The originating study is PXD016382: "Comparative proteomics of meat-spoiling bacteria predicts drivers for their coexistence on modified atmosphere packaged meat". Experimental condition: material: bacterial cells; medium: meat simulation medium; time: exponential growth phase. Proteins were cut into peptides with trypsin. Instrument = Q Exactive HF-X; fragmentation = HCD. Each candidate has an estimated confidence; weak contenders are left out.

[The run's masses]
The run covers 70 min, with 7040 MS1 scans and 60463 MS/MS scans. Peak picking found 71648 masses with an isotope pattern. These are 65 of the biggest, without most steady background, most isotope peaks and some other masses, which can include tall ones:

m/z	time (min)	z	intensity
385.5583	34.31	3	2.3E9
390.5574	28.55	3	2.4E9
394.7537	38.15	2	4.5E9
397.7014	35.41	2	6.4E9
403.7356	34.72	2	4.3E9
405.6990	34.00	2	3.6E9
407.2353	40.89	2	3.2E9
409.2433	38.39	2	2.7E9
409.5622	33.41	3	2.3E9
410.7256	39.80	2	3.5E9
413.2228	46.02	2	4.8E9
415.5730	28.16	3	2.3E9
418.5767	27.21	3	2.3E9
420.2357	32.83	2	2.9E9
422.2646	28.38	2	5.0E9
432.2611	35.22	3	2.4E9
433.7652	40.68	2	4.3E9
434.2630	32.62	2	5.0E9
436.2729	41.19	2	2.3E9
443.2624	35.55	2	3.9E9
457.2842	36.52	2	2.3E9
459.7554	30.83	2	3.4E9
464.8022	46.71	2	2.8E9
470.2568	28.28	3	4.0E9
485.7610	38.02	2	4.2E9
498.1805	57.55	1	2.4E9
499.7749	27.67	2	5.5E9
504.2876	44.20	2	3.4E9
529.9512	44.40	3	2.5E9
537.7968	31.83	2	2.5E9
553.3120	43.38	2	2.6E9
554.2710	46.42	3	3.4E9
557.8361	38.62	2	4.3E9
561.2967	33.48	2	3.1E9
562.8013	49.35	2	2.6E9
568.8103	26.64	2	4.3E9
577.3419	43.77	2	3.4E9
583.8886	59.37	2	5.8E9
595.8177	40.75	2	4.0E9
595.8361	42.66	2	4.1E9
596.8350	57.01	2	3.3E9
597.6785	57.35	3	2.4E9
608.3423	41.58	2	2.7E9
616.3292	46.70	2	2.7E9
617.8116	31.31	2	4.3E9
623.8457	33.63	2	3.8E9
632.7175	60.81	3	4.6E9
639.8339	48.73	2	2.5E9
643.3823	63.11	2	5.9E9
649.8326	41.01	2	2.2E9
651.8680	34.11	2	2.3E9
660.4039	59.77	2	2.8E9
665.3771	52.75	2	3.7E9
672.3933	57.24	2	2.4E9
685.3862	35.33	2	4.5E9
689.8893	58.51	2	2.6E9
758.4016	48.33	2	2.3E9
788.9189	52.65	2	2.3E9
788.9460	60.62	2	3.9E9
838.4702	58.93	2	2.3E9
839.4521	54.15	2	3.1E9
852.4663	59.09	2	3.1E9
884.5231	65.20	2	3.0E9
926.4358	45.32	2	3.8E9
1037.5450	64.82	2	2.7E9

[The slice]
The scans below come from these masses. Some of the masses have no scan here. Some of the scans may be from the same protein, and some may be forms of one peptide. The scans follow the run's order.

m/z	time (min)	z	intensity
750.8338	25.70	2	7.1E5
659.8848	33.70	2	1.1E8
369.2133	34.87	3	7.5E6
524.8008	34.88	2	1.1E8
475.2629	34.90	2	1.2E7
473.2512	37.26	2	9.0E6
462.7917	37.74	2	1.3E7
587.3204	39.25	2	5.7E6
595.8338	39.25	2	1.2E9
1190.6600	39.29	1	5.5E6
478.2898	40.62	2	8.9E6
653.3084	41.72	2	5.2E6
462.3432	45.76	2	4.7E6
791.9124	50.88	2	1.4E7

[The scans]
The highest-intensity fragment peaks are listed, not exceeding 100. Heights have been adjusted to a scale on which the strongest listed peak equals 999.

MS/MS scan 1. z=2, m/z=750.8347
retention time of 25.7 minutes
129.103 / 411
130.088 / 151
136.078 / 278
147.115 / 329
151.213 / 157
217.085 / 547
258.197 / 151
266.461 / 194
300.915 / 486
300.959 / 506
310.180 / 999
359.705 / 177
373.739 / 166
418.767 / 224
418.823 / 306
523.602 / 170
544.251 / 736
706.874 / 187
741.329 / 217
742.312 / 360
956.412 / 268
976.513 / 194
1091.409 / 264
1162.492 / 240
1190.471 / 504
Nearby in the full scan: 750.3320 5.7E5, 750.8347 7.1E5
Fragment ions: no assignments
Ranking: unidentified

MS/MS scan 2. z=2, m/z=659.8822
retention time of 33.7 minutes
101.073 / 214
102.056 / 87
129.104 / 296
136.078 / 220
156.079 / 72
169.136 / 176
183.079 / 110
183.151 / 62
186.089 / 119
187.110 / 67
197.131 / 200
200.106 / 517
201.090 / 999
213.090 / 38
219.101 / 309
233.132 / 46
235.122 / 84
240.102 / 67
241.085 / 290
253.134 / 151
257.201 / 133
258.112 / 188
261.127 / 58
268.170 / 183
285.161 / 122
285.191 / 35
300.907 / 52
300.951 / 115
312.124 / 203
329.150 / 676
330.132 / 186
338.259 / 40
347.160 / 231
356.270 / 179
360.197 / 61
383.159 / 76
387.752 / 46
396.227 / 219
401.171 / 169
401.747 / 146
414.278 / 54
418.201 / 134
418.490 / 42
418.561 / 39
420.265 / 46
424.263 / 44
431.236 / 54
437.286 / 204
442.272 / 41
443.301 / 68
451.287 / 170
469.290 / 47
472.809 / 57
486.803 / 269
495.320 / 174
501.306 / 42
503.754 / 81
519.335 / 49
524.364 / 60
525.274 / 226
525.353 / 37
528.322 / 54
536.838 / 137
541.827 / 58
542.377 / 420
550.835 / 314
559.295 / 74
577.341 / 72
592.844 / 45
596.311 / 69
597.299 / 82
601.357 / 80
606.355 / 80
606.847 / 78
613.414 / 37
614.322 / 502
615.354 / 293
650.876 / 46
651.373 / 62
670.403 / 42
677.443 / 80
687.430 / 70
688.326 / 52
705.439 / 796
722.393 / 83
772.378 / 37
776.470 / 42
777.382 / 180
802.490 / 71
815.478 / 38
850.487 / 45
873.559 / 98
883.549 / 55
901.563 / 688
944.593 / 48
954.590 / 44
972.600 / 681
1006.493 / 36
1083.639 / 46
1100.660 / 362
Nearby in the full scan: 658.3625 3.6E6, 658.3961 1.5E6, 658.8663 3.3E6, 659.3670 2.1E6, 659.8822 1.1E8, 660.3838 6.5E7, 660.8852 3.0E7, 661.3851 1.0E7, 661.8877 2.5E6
Fragment ions:
mz,ion
201.090,y2-H2O+
705.439,b6+
901.563,b8+
972.600,b9+
329.150,y3-H2O+
200.106,internal AQ
614.322,y6+
542.377,b5+
1100.660,b10+
550.835,b10++
219.101,y2+
615.354,b11++
486.803,b9++
347.160,y3+
525.274,internal PVAQE
136.078,Y immonium
396.227,internal PVAQ
101.073,Q immonium
197.131,internal PV
258.112,internal QE
330.132,y3-NH3+
268.170,internal PVA
777.382,y7+
356.270,b3+
169.136,internal PV-CO
451.287,b8++
401.171,y4-NH3+
401.747,b7++
418.201,y4+
257.201,b2+
102.056,E immonium
597.299,y6-NH3+
606.355,b11-H2O++
677.443,a6+
606.847,b11-NH3++
802.490,b7+
687.430,b6-H2O+
596.311,y6-H2O+
443.301,b4+
240.102,internal QE-H2O
187.110,internal VS
651.373,precursor-NH3++
360.197,internal VYP
524.364,b5-H2O+
261.127,internal YP
541.827,b10-H2O++
883.549,b8-H2O+
431.236,internal YPVA
414.278,internal KVSV
1083.639,b10-NH3+
650.876,precursor-H2O++
233.132,internal YP-CO
954.590,b9-H2O+
338.259,b3-H2O+
Ranking:
1. KKVSVYPVAQEA | almost certain

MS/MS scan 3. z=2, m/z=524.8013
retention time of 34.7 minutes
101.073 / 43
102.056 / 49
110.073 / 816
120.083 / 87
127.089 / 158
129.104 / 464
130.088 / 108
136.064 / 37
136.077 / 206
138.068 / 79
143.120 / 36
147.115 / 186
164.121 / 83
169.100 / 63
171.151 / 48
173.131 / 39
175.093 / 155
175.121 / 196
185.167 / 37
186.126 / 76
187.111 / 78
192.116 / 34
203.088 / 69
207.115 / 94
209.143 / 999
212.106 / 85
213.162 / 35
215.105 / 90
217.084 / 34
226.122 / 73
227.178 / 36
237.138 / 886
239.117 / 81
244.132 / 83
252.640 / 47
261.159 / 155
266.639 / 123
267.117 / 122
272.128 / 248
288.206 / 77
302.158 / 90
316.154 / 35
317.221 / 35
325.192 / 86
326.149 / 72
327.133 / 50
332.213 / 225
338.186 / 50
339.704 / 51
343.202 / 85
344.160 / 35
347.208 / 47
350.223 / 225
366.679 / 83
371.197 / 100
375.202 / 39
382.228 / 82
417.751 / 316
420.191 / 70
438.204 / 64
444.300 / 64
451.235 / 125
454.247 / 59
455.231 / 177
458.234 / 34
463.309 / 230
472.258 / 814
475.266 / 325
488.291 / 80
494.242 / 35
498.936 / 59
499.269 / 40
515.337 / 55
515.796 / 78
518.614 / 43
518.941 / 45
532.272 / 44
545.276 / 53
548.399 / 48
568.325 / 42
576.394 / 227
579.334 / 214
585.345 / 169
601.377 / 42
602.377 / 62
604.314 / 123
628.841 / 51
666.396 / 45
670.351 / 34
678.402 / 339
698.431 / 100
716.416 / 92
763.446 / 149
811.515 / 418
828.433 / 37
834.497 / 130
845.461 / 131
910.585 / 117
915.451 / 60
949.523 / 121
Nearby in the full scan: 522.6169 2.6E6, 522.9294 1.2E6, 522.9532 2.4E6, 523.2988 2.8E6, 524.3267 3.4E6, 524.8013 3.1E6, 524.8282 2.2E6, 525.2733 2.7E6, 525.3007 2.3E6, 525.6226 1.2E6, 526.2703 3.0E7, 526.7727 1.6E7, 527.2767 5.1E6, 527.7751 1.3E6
Fragment ions:
mz,ion
678.402,y5+
475.266,y8++
417.751,y7++
272.128,b3+
579.334,y4+
175.121,y1+
834.497,y7+
451.235,y3+
949.523,y8+
371.197,b4+
215.105,b2+
120.083,F immonium
343.202,a4+
244.132,a3+
515.796,precursor-H2O++
187.111,a2+
339.704,y5++
102.056,E immonium
Ranking:
1. VDGVVKFER | almost certain
Further peaks fit a co-eluting peptide: HVIILPNNK [z=2] - y1+ 147.115, b2+ 237.138, y2+ 261.159, b3+ 350.223, y3+ 375.202, b4+ 463.309, y4+ 472.258, b5+ 576.394, y5+ 585.345, y6+ 698.431, y7+ 811.515, y8+ 910.585

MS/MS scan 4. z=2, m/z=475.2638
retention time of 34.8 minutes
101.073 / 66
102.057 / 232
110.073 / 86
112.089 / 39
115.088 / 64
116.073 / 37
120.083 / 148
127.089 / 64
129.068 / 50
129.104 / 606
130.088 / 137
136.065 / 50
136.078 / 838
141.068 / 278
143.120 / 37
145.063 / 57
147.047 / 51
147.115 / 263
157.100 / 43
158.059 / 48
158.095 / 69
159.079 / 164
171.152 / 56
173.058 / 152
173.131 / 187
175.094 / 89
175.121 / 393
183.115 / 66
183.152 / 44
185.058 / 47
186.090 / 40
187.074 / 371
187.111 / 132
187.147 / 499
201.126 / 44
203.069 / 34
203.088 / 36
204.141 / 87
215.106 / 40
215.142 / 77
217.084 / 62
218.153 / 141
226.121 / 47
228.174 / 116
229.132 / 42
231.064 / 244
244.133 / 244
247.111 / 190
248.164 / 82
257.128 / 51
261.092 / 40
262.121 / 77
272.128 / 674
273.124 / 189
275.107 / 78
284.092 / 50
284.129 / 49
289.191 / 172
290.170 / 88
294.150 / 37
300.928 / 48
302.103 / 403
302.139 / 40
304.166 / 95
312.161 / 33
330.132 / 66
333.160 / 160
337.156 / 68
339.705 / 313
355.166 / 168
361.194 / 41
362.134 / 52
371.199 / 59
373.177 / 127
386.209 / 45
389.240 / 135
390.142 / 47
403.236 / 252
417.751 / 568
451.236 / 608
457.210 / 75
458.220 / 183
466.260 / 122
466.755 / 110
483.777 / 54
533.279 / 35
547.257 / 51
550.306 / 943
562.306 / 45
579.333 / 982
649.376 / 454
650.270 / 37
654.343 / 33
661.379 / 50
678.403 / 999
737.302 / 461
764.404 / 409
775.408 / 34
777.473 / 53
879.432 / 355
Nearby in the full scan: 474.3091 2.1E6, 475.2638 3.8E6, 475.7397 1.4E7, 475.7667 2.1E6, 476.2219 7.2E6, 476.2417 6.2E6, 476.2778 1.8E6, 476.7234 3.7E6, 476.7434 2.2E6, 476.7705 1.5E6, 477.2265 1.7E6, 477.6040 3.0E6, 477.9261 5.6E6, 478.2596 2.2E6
Relative to scan 3, this peptide measures about 99.07 Da lighter. The two peak together, so the shorter may have broken off the longer in the ion source. Recurring here: scan 3's y1+, y3+, y4+, y5+, y5++ and y7++. Moved by the same mass: scan 3's b3+ to 173.058 (b2+ here), b4+ to 272.128 (b3+ here).
Fragment ions:
mz,ion
678.403,y5+
579.333,y4+
272.128,b3+
451.236,y3+
417.751,y7++
175.121,y1+
339.705,y5++
244.133,a3+
102.057,E immonium
173.058,b2+
120.083,F immonium
389.240,y6++
466.260,precursor-H2O++
466.755,precursor-NH3++
304.166,y2+
290.170,y4++
158.095,y1-NH3+
371.199,b4+
145.063,a2+
777.473,y6+
661.379,y5-NH3+
562.306,y4-NH3+
112.089,R-NH3 immonium
775.408,b7+
Ranking:
1. DGVVKFER | almost certain

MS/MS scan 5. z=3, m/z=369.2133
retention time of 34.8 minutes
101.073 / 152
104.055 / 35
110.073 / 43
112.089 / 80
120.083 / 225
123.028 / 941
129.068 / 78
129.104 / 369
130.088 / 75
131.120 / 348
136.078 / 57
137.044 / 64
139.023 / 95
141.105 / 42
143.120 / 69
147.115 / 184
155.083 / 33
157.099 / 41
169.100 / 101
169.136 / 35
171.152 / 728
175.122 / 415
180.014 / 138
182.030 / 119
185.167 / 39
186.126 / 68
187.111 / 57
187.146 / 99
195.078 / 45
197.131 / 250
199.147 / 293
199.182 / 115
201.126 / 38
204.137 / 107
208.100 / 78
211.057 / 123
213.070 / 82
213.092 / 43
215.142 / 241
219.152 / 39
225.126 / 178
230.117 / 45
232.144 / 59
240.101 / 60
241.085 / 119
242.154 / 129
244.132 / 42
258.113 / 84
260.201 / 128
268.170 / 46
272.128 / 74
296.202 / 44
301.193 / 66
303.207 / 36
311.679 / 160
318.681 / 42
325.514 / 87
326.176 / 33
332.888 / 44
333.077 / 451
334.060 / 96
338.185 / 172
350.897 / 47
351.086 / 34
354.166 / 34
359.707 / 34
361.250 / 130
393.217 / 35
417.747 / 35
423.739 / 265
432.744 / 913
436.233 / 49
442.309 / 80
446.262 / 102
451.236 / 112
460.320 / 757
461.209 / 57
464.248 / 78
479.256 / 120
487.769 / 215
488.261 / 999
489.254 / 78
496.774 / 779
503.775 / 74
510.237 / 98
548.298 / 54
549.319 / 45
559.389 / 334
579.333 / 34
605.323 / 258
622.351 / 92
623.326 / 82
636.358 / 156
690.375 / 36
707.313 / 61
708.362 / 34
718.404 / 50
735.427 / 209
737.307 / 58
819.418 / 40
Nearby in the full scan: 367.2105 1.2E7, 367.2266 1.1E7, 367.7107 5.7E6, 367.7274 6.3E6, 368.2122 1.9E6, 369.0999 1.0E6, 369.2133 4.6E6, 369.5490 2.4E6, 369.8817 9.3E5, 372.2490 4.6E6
Fragment ions:
mz,ion
175.122,y1+
120.083,F immonium
735.427,y5+
636.358,y4+
451.236,y3+
446.262,y7++
112.089,R-NH3 immonium
503.775,y8++
272.128,b3+
187.111,a2+
718.404,y5-NH3+
244.132,a3+
318.681,y4++
417.747,y6++
393.217,b7-NH3++
Ranking:
1. VDGVVK(+57.02)FER | about even

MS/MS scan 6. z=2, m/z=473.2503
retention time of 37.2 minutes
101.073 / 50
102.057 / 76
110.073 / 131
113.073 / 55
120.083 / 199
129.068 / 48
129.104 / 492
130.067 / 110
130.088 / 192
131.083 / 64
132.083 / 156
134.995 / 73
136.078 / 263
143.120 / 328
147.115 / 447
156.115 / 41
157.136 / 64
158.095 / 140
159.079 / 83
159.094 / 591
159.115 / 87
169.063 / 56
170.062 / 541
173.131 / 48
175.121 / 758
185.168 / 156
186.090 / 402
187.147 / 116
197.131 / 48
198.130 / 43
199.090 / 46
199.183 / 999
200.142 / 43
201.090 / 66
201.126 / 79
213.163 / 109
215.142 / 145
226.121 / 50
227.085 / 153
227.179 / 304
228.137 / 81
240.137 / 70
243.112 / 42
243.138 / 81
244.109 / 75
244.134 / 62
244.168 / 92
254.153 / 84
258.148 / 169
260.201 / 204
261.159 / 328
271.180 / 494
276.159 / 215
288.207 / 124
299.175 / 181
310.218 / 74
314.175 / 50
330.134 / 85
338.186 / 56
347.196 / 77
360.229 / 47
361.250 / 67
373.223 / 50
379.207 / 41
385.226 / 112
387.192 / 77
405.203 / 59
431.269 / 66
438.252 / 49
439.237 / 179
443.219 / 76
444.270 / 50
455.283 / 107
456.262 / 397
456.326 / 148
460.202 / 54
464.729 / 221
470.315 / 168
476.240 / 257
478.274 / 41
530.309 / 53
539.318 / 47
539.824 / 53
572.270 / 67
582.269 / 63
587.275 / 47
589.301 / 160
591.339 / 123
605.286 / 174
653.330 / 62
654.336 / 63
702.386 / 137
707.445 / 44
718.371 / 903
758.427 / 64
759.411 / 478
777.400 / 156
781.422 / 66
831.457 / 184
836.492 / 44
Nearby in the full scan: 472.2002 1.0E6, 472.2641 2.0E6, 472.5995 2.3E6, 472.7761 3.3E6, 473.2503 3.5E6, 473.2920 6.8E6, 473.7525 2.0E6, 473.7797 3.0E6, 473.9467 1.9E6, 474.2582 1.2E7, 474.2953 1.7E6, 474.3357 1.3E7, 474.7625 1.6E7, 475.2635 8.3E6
Fragment ions:
mz,ion
159.094,W immonium
129.104,y1-H2O+
759.411,y7+
147.115,y1+
464.729,precursor-NH3++
276.159,y2+
130.088,y1-NH3+
258.148,y2-H2O+
589.301,y5+
702.386,y6+
347.196,y3+
102.057,E immonium
244.109,b2+
572.270,y5-NH3+
582.269,b5-NH3+
101.073,Q immonium
Ranking:
1. WGLNQAEK | almost certain

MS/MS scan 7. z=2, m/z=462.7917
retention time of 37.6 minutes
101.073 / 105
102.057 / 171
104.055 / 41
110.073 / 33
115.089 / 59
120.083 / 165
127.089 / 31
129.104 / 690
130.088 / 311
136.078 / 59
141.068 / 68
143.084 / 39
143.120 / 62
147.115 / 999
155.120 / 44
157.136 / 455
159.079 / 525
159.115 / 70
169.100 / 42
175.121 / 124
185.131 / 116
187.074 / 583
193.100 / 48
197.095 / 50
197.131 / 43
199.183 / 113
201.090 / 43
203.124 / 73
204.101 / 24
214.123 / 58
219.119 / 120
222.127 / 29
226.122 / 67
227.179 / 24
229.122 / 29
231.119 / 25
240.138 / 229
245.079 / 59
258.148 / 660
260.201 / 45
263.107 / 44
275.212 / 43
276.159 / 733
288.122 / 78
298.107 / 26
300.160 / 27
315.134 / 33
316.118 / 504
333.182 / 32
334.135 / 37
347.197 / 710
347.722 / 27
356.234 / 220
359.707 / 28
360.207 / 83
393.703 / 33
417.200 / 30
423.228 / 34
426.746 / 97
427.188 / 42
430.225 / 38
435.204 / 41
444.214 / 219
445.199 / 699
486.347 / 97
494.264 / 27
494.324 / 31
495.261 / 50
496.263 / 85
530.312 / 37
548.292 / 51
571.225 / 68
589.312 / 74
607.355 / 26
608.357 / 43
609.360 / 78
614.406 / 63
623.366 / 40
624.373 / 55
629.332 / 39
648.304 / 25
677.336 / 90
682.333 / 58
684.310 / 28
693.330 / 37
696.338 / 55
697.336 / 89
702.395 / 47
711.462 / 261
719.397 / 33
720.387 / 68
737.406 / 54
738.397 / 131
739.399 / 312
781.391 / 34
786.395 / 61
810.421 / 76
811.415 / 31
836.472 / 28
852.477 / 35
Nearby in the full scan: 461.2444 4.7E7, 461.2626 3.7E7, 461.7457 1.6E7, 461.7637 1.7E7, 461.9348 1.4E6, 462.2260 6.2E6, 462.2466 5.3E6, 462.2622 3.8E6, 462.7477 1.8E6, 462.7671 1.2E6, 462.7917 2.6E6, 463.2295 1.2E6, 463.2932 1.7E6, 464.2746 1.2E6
Fragment ions:
mz,ion
711.462,y6+
356.234,y6++
175.121,y1+
101.073,Q immonium
486.347,y4+
614.406,y5+
214.123,b2+
197.095,b2-NH3+
347.722,y6-NH3++
Ranking:
1. VNPQLVVR | highly likely
Further peaks fit a co-eluting peptide: DAQIAFEK [z=2] - y1+ 147.115, b2+ 187.074, y2+ 276.159, b3+ 315.134, y3+ 423.228, y4+ 494.264, y5+ 607.355

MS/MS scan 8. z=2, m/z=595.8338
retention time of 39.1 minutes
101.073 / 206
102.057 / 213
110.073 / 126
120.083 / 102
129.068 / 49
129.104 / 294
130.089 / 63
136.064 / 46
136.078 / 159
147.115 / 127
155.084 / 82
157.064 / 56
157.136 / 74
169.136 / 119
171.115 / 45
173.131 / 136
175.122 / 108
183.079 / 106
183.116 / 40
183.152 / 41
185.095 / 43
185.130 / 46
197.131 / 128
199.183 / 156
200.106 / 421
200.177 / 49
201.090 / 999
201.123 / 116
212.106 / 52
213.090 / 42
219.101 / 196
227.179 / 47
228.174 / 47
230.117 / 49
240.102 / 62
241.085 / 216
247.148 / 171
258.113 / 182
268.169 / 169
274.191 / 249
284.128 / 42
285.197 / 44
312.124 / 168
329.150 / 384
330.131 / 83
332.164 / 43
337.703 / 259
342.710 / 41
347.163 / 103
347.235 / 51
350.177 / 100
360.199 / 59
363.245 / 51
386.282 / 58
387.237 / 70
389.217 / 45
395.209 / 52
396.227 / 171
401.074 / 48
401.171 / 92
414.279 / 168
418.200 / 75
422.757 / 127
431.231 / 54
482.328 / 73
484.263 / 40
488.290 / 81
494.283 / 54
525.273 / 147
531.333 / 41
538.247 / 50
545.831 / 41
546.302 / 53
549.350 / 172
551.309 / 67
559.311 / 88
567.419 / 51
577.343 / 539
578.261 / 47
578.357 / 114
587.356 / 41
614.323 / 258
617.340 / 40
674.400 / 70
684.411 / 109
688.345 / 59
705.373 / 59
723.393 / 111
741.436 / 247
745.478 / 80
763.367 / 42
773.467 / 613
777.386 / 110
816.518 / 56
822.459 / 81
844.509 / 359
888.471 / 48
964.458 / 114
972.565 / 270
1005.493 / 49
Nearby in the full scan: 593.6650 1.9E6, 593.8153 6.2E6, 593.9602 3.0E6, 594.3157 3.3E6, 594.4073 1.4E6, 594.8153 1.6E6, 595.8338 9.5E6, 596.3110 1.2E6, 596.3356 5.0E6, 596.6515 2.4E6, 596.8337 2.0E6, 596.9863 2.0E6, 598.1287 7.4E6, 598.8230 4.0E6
Compared with scan 2, the neutral mass is about 128.10 Da lighter. Recurring here: scan 2's y2+, y3+, y4+, y6+ and y7+. Moved by the same mass, divided by the ion's charge: that scan's b3+ to 228.174 (b2+ here), b5+ to 414.279 (b4+ here), b6+ to 577.343 (b5+ here), b7+ to 674.400 (b6+ here), b7++ to 337.703 (b6++ here).
Fragment ions:
mz,ion
201.090,y2-H2O+
773.467,b7+
577.343,b5+
329.150,y3-H2O+
844.509,b8+
972.565,b9+
337.703,b6++
614.323,y6+
102.057,E immonium
101.073,Q immonium
219.101,y2+
549.350,a5+
268.169,internal PVA
414.279,b4+
136.078,Y immonium
525.273,internal PVAQE
422.757,b8++
777.386,y7+
347.163,y3+
350.177,internal SVY
401.171,y4-NH3+
330.131,y3-NH3+
418.200,y4+
387.237,b7++
674.400,b6+
551.309,b10++
360.199,internal VYP
386.282,a4+
200.177,a2+
228.174,b2+
332.164,internal SVY-H2O
Ranking:
1. KVSVYPVAQEA | almost certain

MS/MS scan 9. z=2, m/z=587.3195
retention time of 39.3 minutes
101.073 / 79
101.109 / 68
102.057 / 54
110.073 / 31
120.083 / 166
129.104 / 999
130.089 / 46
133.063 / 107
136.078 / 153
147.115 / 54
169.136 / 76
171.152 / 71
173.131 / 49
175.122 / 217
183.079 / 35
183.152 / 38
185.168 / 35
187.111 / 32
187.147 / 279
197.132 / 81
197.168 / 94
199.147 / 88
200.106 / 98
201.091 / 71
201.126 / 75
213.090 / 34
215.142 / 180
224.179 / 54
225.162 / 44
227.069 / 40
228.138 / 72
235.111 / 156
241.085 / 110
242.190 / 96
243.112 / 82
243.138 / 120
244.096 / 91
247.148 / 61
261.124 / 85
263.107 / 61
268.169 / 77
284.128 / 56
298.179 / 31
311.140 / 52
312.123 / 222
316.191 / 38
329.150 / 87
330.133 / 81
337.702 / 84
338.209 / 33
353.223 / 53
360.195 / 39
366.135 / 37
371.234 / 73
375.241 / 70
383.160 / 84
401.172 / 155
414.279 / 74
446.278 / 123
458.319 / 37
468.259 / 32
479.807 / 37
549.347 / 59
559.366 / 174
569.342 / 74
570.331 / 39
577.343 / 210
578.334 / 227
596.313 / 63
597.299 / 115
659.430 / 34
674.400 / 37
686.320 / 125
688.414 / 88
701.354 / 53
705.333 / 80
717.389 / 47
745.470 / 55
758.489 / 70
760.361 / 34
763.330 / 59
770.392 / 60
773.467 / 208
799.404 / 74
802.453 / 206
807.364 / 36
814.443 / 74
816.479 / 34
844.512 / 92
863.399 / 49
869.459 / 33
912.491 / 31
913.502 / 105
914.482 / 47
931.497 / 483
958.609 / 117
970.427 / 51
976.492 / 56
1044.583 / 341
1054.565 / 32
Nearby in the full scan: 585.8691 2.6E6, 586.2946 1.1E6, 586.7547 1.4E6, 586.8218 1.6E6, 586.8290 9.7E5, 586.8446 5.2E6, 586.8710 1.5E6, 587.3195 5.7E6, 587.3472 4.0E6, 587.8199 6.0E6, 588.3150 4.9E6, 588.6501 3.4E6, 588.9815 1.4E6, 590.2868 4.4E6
Compared with scan 8, this peptide measures about 17.03 Da lighter. Recurring here: scan 8's b4+, b5+, b6+, b6++, b7+ and b8+. Moved by the same mass: scan 8's y3+ to 330.133, y4+ to 401.172, y6+ to 597.299, y7+ to 760.361.
Fragment ions:
mz,ion
312.123,y3-H2O+
577.343,b5+
773.467,b7+
401.172,y4+
136.078,Y immonium
597.299,y6+
844.512,b8+
383.160,y4-H2O+
337.702,b6++
330.133,y3+
414.279,b4+
201.091,y2-H2O+
101.109,a1+
549.347,a5+
745.470,a7+
102.057,E immonium
674.400,b6+
760.361,y7+
298.179,b3-NH3+
Ranking:
1. KVSVYPVAQ(-17.03)EA | about even

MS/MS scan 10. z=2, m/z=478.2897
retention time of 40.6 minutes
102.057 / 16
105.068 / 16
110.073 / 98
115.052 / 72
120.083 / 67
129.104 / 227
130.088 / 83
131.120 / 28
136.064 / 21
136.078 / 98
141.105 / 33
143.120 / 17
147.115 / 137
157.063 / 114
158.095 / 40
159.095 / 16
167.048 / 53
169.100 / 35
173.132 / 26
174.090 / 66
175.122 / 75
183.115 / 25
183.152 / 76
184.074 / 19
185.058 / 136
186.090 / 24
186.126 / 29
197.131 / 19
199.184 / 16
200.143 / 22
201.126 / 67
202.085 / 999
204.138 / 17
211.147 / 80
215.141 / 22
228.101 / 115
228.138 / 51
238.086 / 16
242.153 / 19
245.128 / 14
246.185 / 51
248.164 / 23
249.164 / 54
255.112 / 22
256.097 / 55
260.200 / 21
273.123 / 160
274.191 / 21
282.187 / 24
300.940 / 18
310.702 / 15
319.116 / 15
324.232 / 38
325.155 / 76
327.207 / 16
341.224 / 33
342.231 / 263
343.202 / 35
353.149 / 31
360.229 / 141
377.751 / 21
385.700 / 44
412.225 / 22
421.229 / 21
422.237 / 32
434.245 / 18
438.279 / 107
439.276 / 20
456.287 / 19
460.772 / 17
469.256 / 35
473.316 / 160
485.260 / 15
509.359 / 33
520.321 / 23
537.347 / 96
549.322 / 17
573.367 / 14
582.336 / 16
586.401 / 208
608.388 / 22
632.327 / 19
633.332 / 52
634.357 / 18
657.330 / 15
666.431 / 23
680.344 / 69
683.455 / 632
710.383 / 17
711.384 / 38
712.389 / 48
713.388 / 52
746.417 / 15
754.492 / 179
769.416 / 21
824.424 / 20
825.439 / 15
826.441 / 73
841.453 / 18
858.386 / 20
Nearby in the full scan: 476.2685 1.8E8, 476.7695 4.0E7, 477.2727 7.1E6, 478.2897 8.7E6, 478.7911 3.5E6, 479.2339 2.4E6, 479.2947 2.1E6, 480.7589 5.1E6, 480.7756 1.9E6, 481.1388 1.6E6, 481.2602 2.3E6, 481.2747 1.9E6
Fragment ions:
mz,ion
202.085,b2+
683.455,y6+
342.231,y6++
129.104,y1-H2O+
586.401,y5+
754.492,y7+
273.123,b3+
473.316,y4+
360.229,y3+
147.115,y1+
185.058,b2-NH3+
438.279,internal PLLN
537.347,internal PLLNV
130.088,y1-NH3+
211.147,internal PL
183.152,internal PL-CO
174.090,a2+
256.097,b3-NH3+
228.138,internal LN
246.185,y2+
158.095,internal NA-CO
324.232,internal PLL
343.202,y3-NH3+
169.100,internal AP
141.105,internal AP-CO
341.224,internal LLN
353.149,b4-NH3+
282.187,internal APL
186.090,internal NA
666.431,y6-NH3+
200.143,internal LN-CO
255.112,b3-H2O+
377.751,y7++
184.074,b2-H2O+
456.287,y4-NH3+
327.207,internal LNV
245.128,a3+
Ranking:
1. SNAPLLNVK | almost certain

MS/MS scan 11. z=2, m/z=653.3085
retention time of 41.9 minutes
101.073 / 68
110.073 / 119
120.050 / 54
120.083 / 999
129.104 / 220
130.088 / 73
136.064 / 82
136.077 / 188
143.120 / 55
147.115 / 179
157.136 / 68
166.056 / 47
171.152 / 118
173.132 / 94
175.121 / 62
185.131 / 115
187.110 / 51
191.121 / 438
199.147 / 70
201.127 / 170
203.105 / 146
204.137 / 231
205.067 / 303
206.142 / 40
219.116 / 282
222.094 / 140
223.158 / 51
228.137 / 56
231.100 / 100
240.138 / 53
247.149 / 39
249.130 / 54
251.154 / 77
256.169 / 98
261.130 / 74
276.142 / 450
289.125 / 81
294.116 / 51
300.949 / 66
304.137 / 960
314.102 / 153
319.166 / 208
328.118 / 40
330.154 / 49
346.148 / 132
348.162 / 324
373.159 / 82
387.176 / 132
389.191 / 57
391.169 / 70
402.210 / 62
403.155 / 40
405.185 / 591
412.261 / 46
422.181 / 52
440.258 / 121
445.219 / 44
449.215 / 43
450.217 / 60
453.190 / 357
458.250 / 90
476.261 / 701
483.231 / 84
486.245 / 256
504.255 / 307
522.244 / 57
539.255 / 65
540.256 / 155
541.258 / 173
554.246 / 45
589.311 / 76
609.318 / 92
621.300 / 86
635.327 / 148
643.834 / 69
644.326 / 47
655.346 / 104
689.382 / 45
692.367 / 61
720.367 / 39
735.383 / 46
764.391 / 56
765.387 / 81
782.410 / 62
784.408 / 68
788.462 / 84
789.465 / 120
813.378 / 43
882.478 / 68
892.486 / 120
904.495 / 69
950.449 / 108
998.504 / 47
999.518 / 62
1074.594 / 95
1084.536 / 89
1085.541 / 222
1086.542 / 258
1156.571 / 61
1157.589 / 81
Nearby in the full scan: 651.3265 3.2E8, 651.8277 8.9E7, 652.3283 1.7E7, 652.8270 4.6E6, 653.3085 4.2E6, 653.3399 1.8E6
Fragment ions:
mz,ion
136.077,Y immonium
147.115,y1+
609.318,y5+
621.300,precursor-CH4SO++
130.088,y1-NH3+
813.378,y7+
Ranking:
1. TLMM(+15.99)M(+15.99)GYTPTK | more likely than not
2. TLM(+15.99)MM(+15.99)GYTPTK | less likely

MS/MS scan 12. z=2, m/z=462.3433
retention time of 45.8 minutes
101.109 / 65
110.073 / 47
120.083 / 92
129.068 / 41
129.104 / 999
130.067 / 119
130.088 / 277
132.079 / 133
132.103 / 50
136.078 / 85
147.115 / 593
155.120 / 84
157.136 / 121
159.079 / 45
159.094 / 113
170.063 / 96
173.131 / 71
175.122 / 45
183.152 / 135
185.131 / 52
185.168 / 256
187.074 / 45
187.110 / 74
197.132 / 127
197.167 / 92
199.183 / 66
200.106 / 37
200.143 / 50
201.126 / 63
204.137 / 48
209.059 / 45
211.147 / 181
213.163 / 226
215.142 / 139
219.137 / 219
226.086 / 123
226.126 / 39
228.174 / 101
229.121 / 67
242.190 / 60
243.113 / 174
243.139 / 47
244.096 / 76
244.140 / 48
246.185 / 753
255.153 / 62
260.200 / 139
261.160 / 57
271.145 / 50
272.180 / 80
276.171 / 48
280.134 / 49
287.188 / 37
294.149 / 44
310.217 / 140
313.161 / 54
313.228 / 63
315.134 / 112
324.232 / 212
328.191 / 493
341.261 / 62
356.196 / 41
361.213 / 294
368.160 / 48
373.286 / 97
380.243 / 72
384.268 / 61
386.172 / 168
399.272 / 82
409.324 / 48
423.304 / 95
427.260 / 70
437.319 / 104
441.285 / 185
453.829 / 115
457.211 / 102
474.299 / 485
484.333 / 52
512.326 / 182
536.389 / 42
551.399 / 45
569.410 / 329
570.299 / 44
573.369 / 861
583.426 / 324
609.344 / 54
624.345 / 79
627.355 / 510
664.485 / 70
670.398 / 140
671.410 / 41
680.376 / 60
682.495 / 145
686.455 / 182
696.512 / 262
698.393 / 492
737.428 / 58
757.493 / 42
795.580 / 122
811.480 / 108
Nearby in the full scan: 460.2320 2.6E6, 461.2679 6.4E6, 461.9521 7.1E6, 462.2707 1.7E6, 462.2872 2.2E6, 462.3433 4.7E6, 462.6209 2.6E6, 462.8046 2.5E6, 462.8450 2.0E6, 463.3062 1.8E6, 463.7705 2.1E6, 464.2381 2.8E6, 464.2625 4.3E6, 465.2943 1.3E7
Fragment ions:
mz,ion
129.104,y1-H2O+
147.115,y1+
583.426,y5+
130.088,y1-NH3+
696.512,y6+
324.232,b3-NH3+
211.147,b2-NH3+
260.200,y2+
795.580,y7+
453.829,precursor-NH3++
228.174,b2+
373.286,y3+
664.485,b6+
101.109,a1+
341.261,b3+
551.399,b5+
Ranking:
1. KVIPLLLK | almost certain
Further peaks fit a co-eluting peptide: KIAAGADAIVLDVK [z=3] - b2+ 242.190, y2+ 246.185, b3+ 313.228, y3+ 361.213, b4+ 384.268, b5+ 441.285, y4+ 474.299, b6+ 512.326, y5+ 573.369, b7+ 627.355, y6+ 686.455, b8+ 698.393, y7+ 757.493, b9+ 811.480

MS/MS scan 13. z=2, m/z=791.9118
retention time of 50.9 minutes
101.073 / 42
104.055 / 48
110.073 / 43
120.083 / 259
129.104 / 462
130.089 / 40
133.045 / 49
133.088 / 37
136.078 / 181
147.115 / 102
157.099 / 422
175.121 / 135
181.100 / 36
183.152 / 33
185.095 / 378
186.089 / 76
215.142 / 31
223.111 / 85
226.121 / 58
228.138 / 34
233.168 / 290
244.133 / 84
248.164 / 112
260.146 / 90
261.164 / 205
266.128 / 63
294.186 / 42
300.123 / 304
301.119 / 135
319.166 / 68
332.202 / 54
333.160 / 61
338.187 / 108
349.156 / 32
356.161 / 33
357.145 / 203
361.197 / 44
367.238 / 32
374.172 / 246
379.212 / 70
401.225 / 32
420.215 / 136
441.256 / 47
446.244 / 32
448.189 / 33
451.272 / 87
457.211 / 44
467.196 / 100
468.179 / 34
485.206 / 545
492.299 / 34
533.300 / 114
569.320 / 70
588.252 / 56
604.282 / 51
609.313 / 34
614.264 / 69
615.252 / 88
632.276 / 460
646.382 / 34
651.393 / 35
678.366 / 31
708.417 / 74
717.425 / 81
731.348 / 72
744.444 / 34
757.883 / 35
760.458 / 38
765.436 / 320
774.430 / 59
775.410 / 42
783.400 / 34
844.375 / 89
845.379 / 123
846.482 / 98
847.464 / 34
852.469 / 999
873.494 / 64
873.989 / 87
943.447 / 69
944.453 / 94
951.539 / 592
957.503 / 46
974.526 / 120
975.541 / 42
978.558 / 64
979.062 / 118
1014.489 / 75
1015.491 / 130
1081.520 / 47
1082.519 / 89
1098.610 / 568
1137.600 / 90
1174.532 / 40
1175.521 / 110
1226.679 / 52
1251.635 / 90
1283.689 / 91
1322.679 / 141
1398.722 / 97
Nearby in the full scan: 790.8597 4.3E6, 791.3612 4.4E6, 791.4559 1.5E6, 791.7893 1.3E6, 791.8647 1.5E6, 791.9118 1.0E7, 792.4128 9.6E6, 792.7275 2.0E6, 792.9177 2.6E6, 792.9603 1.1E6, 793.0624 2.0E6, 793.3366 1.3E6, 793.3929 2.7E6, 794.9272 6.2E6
Fragment ions:
mz,ion
852.469,y8+
951.539,y9+
1098.610,y10+
485.206,b5+
632.276,b6+
157.099,a2+
185.095,b2+
765.436,y7+
300.123,b3+
120.083,F immonium
357.145,b4+
136.078,Y immonium
175.121,y1+
301.119,internal DGQ
338.187,y2+
467.196,b5-H2O+
1398.722,y13+
1283.689,y12+
615.252,b6-NH3+
451.272,y3+
244.133,internal VSG
186.089,internal GQ
708.417,y6+
731.348,b7+
614.264,b6-H2O+
333.160,internal GQF
226.121,internal VSG-H2O
1226.679,y11+
604.282,a6+
457.211,a5+
101.073,Q immonium
651.393,y5+
783.400,precursor-NH3++
468.179,b5-NH3+
448.189,internal DGQF
Ranking:
1. (+26.02)-SADGQFVSGGSILYR | more likely than not

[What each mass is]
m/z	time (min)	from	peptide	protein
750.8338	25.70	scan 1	unlabelled	-
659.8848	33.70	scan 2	KKVSVYPVAQEA	rpmA
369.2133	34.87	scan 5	VDGVVK(+57.02)FER (only a guess)	rpmA, if the peptide is right
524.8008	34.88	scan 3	VDGVVKFER	rpmA
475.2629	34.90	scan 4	DGVVKFER	rpmA
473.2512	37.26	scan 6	WGLNQAEK	Esterase (A0A1D2LPE5)
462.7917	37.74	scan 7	VNPQLVVR	Esterase (A0A1D2LPE5)
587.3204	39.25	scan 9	KVSVYPVAQ(-17.03)EA (uncertain)	rpmA, if the peptide is right
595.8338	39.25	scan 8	KVSVYPVAQEA	rpmA
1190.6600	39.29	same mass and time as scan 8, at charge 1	KVSVYPVAQEA	rpmA
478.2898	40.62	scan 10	SNAPLLNVK	lmrA
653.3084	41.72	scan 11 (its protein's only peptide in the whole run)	TLMM(+15.99)M(+15.99)GYTPTK (site uncertain)	mfd (rests on one peptide)
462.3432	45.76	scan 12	KVIPLLLK	lmrA
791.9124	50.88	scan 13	(+26.02)-SADGQFVSGGSILYR (uncertain)	rpmA, if the peptide is right

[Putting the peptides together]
- Scans 2, 3, 4 and 8: 4 peptides of Large ribosomal subunit protein bL27 (rpmA, A0A1D2LZK1). These scans cover residues 72-80 and 86-97 of its 97 residues. Scans 5, 9 and 13 may belong here too.
- Scans 6 and 7: 2 peptides of Esterase (CNY62_02910, A0A1D2LPE5). These scans cover residues 124-131 and 185-192 of its 247 residues.
- Scans 10 and 12: 2 peptides of TetR/AcrR family transcriptional regulator (lmrA, A0A1D2KN12). These scans cover residues 176-192 of its 195 residues.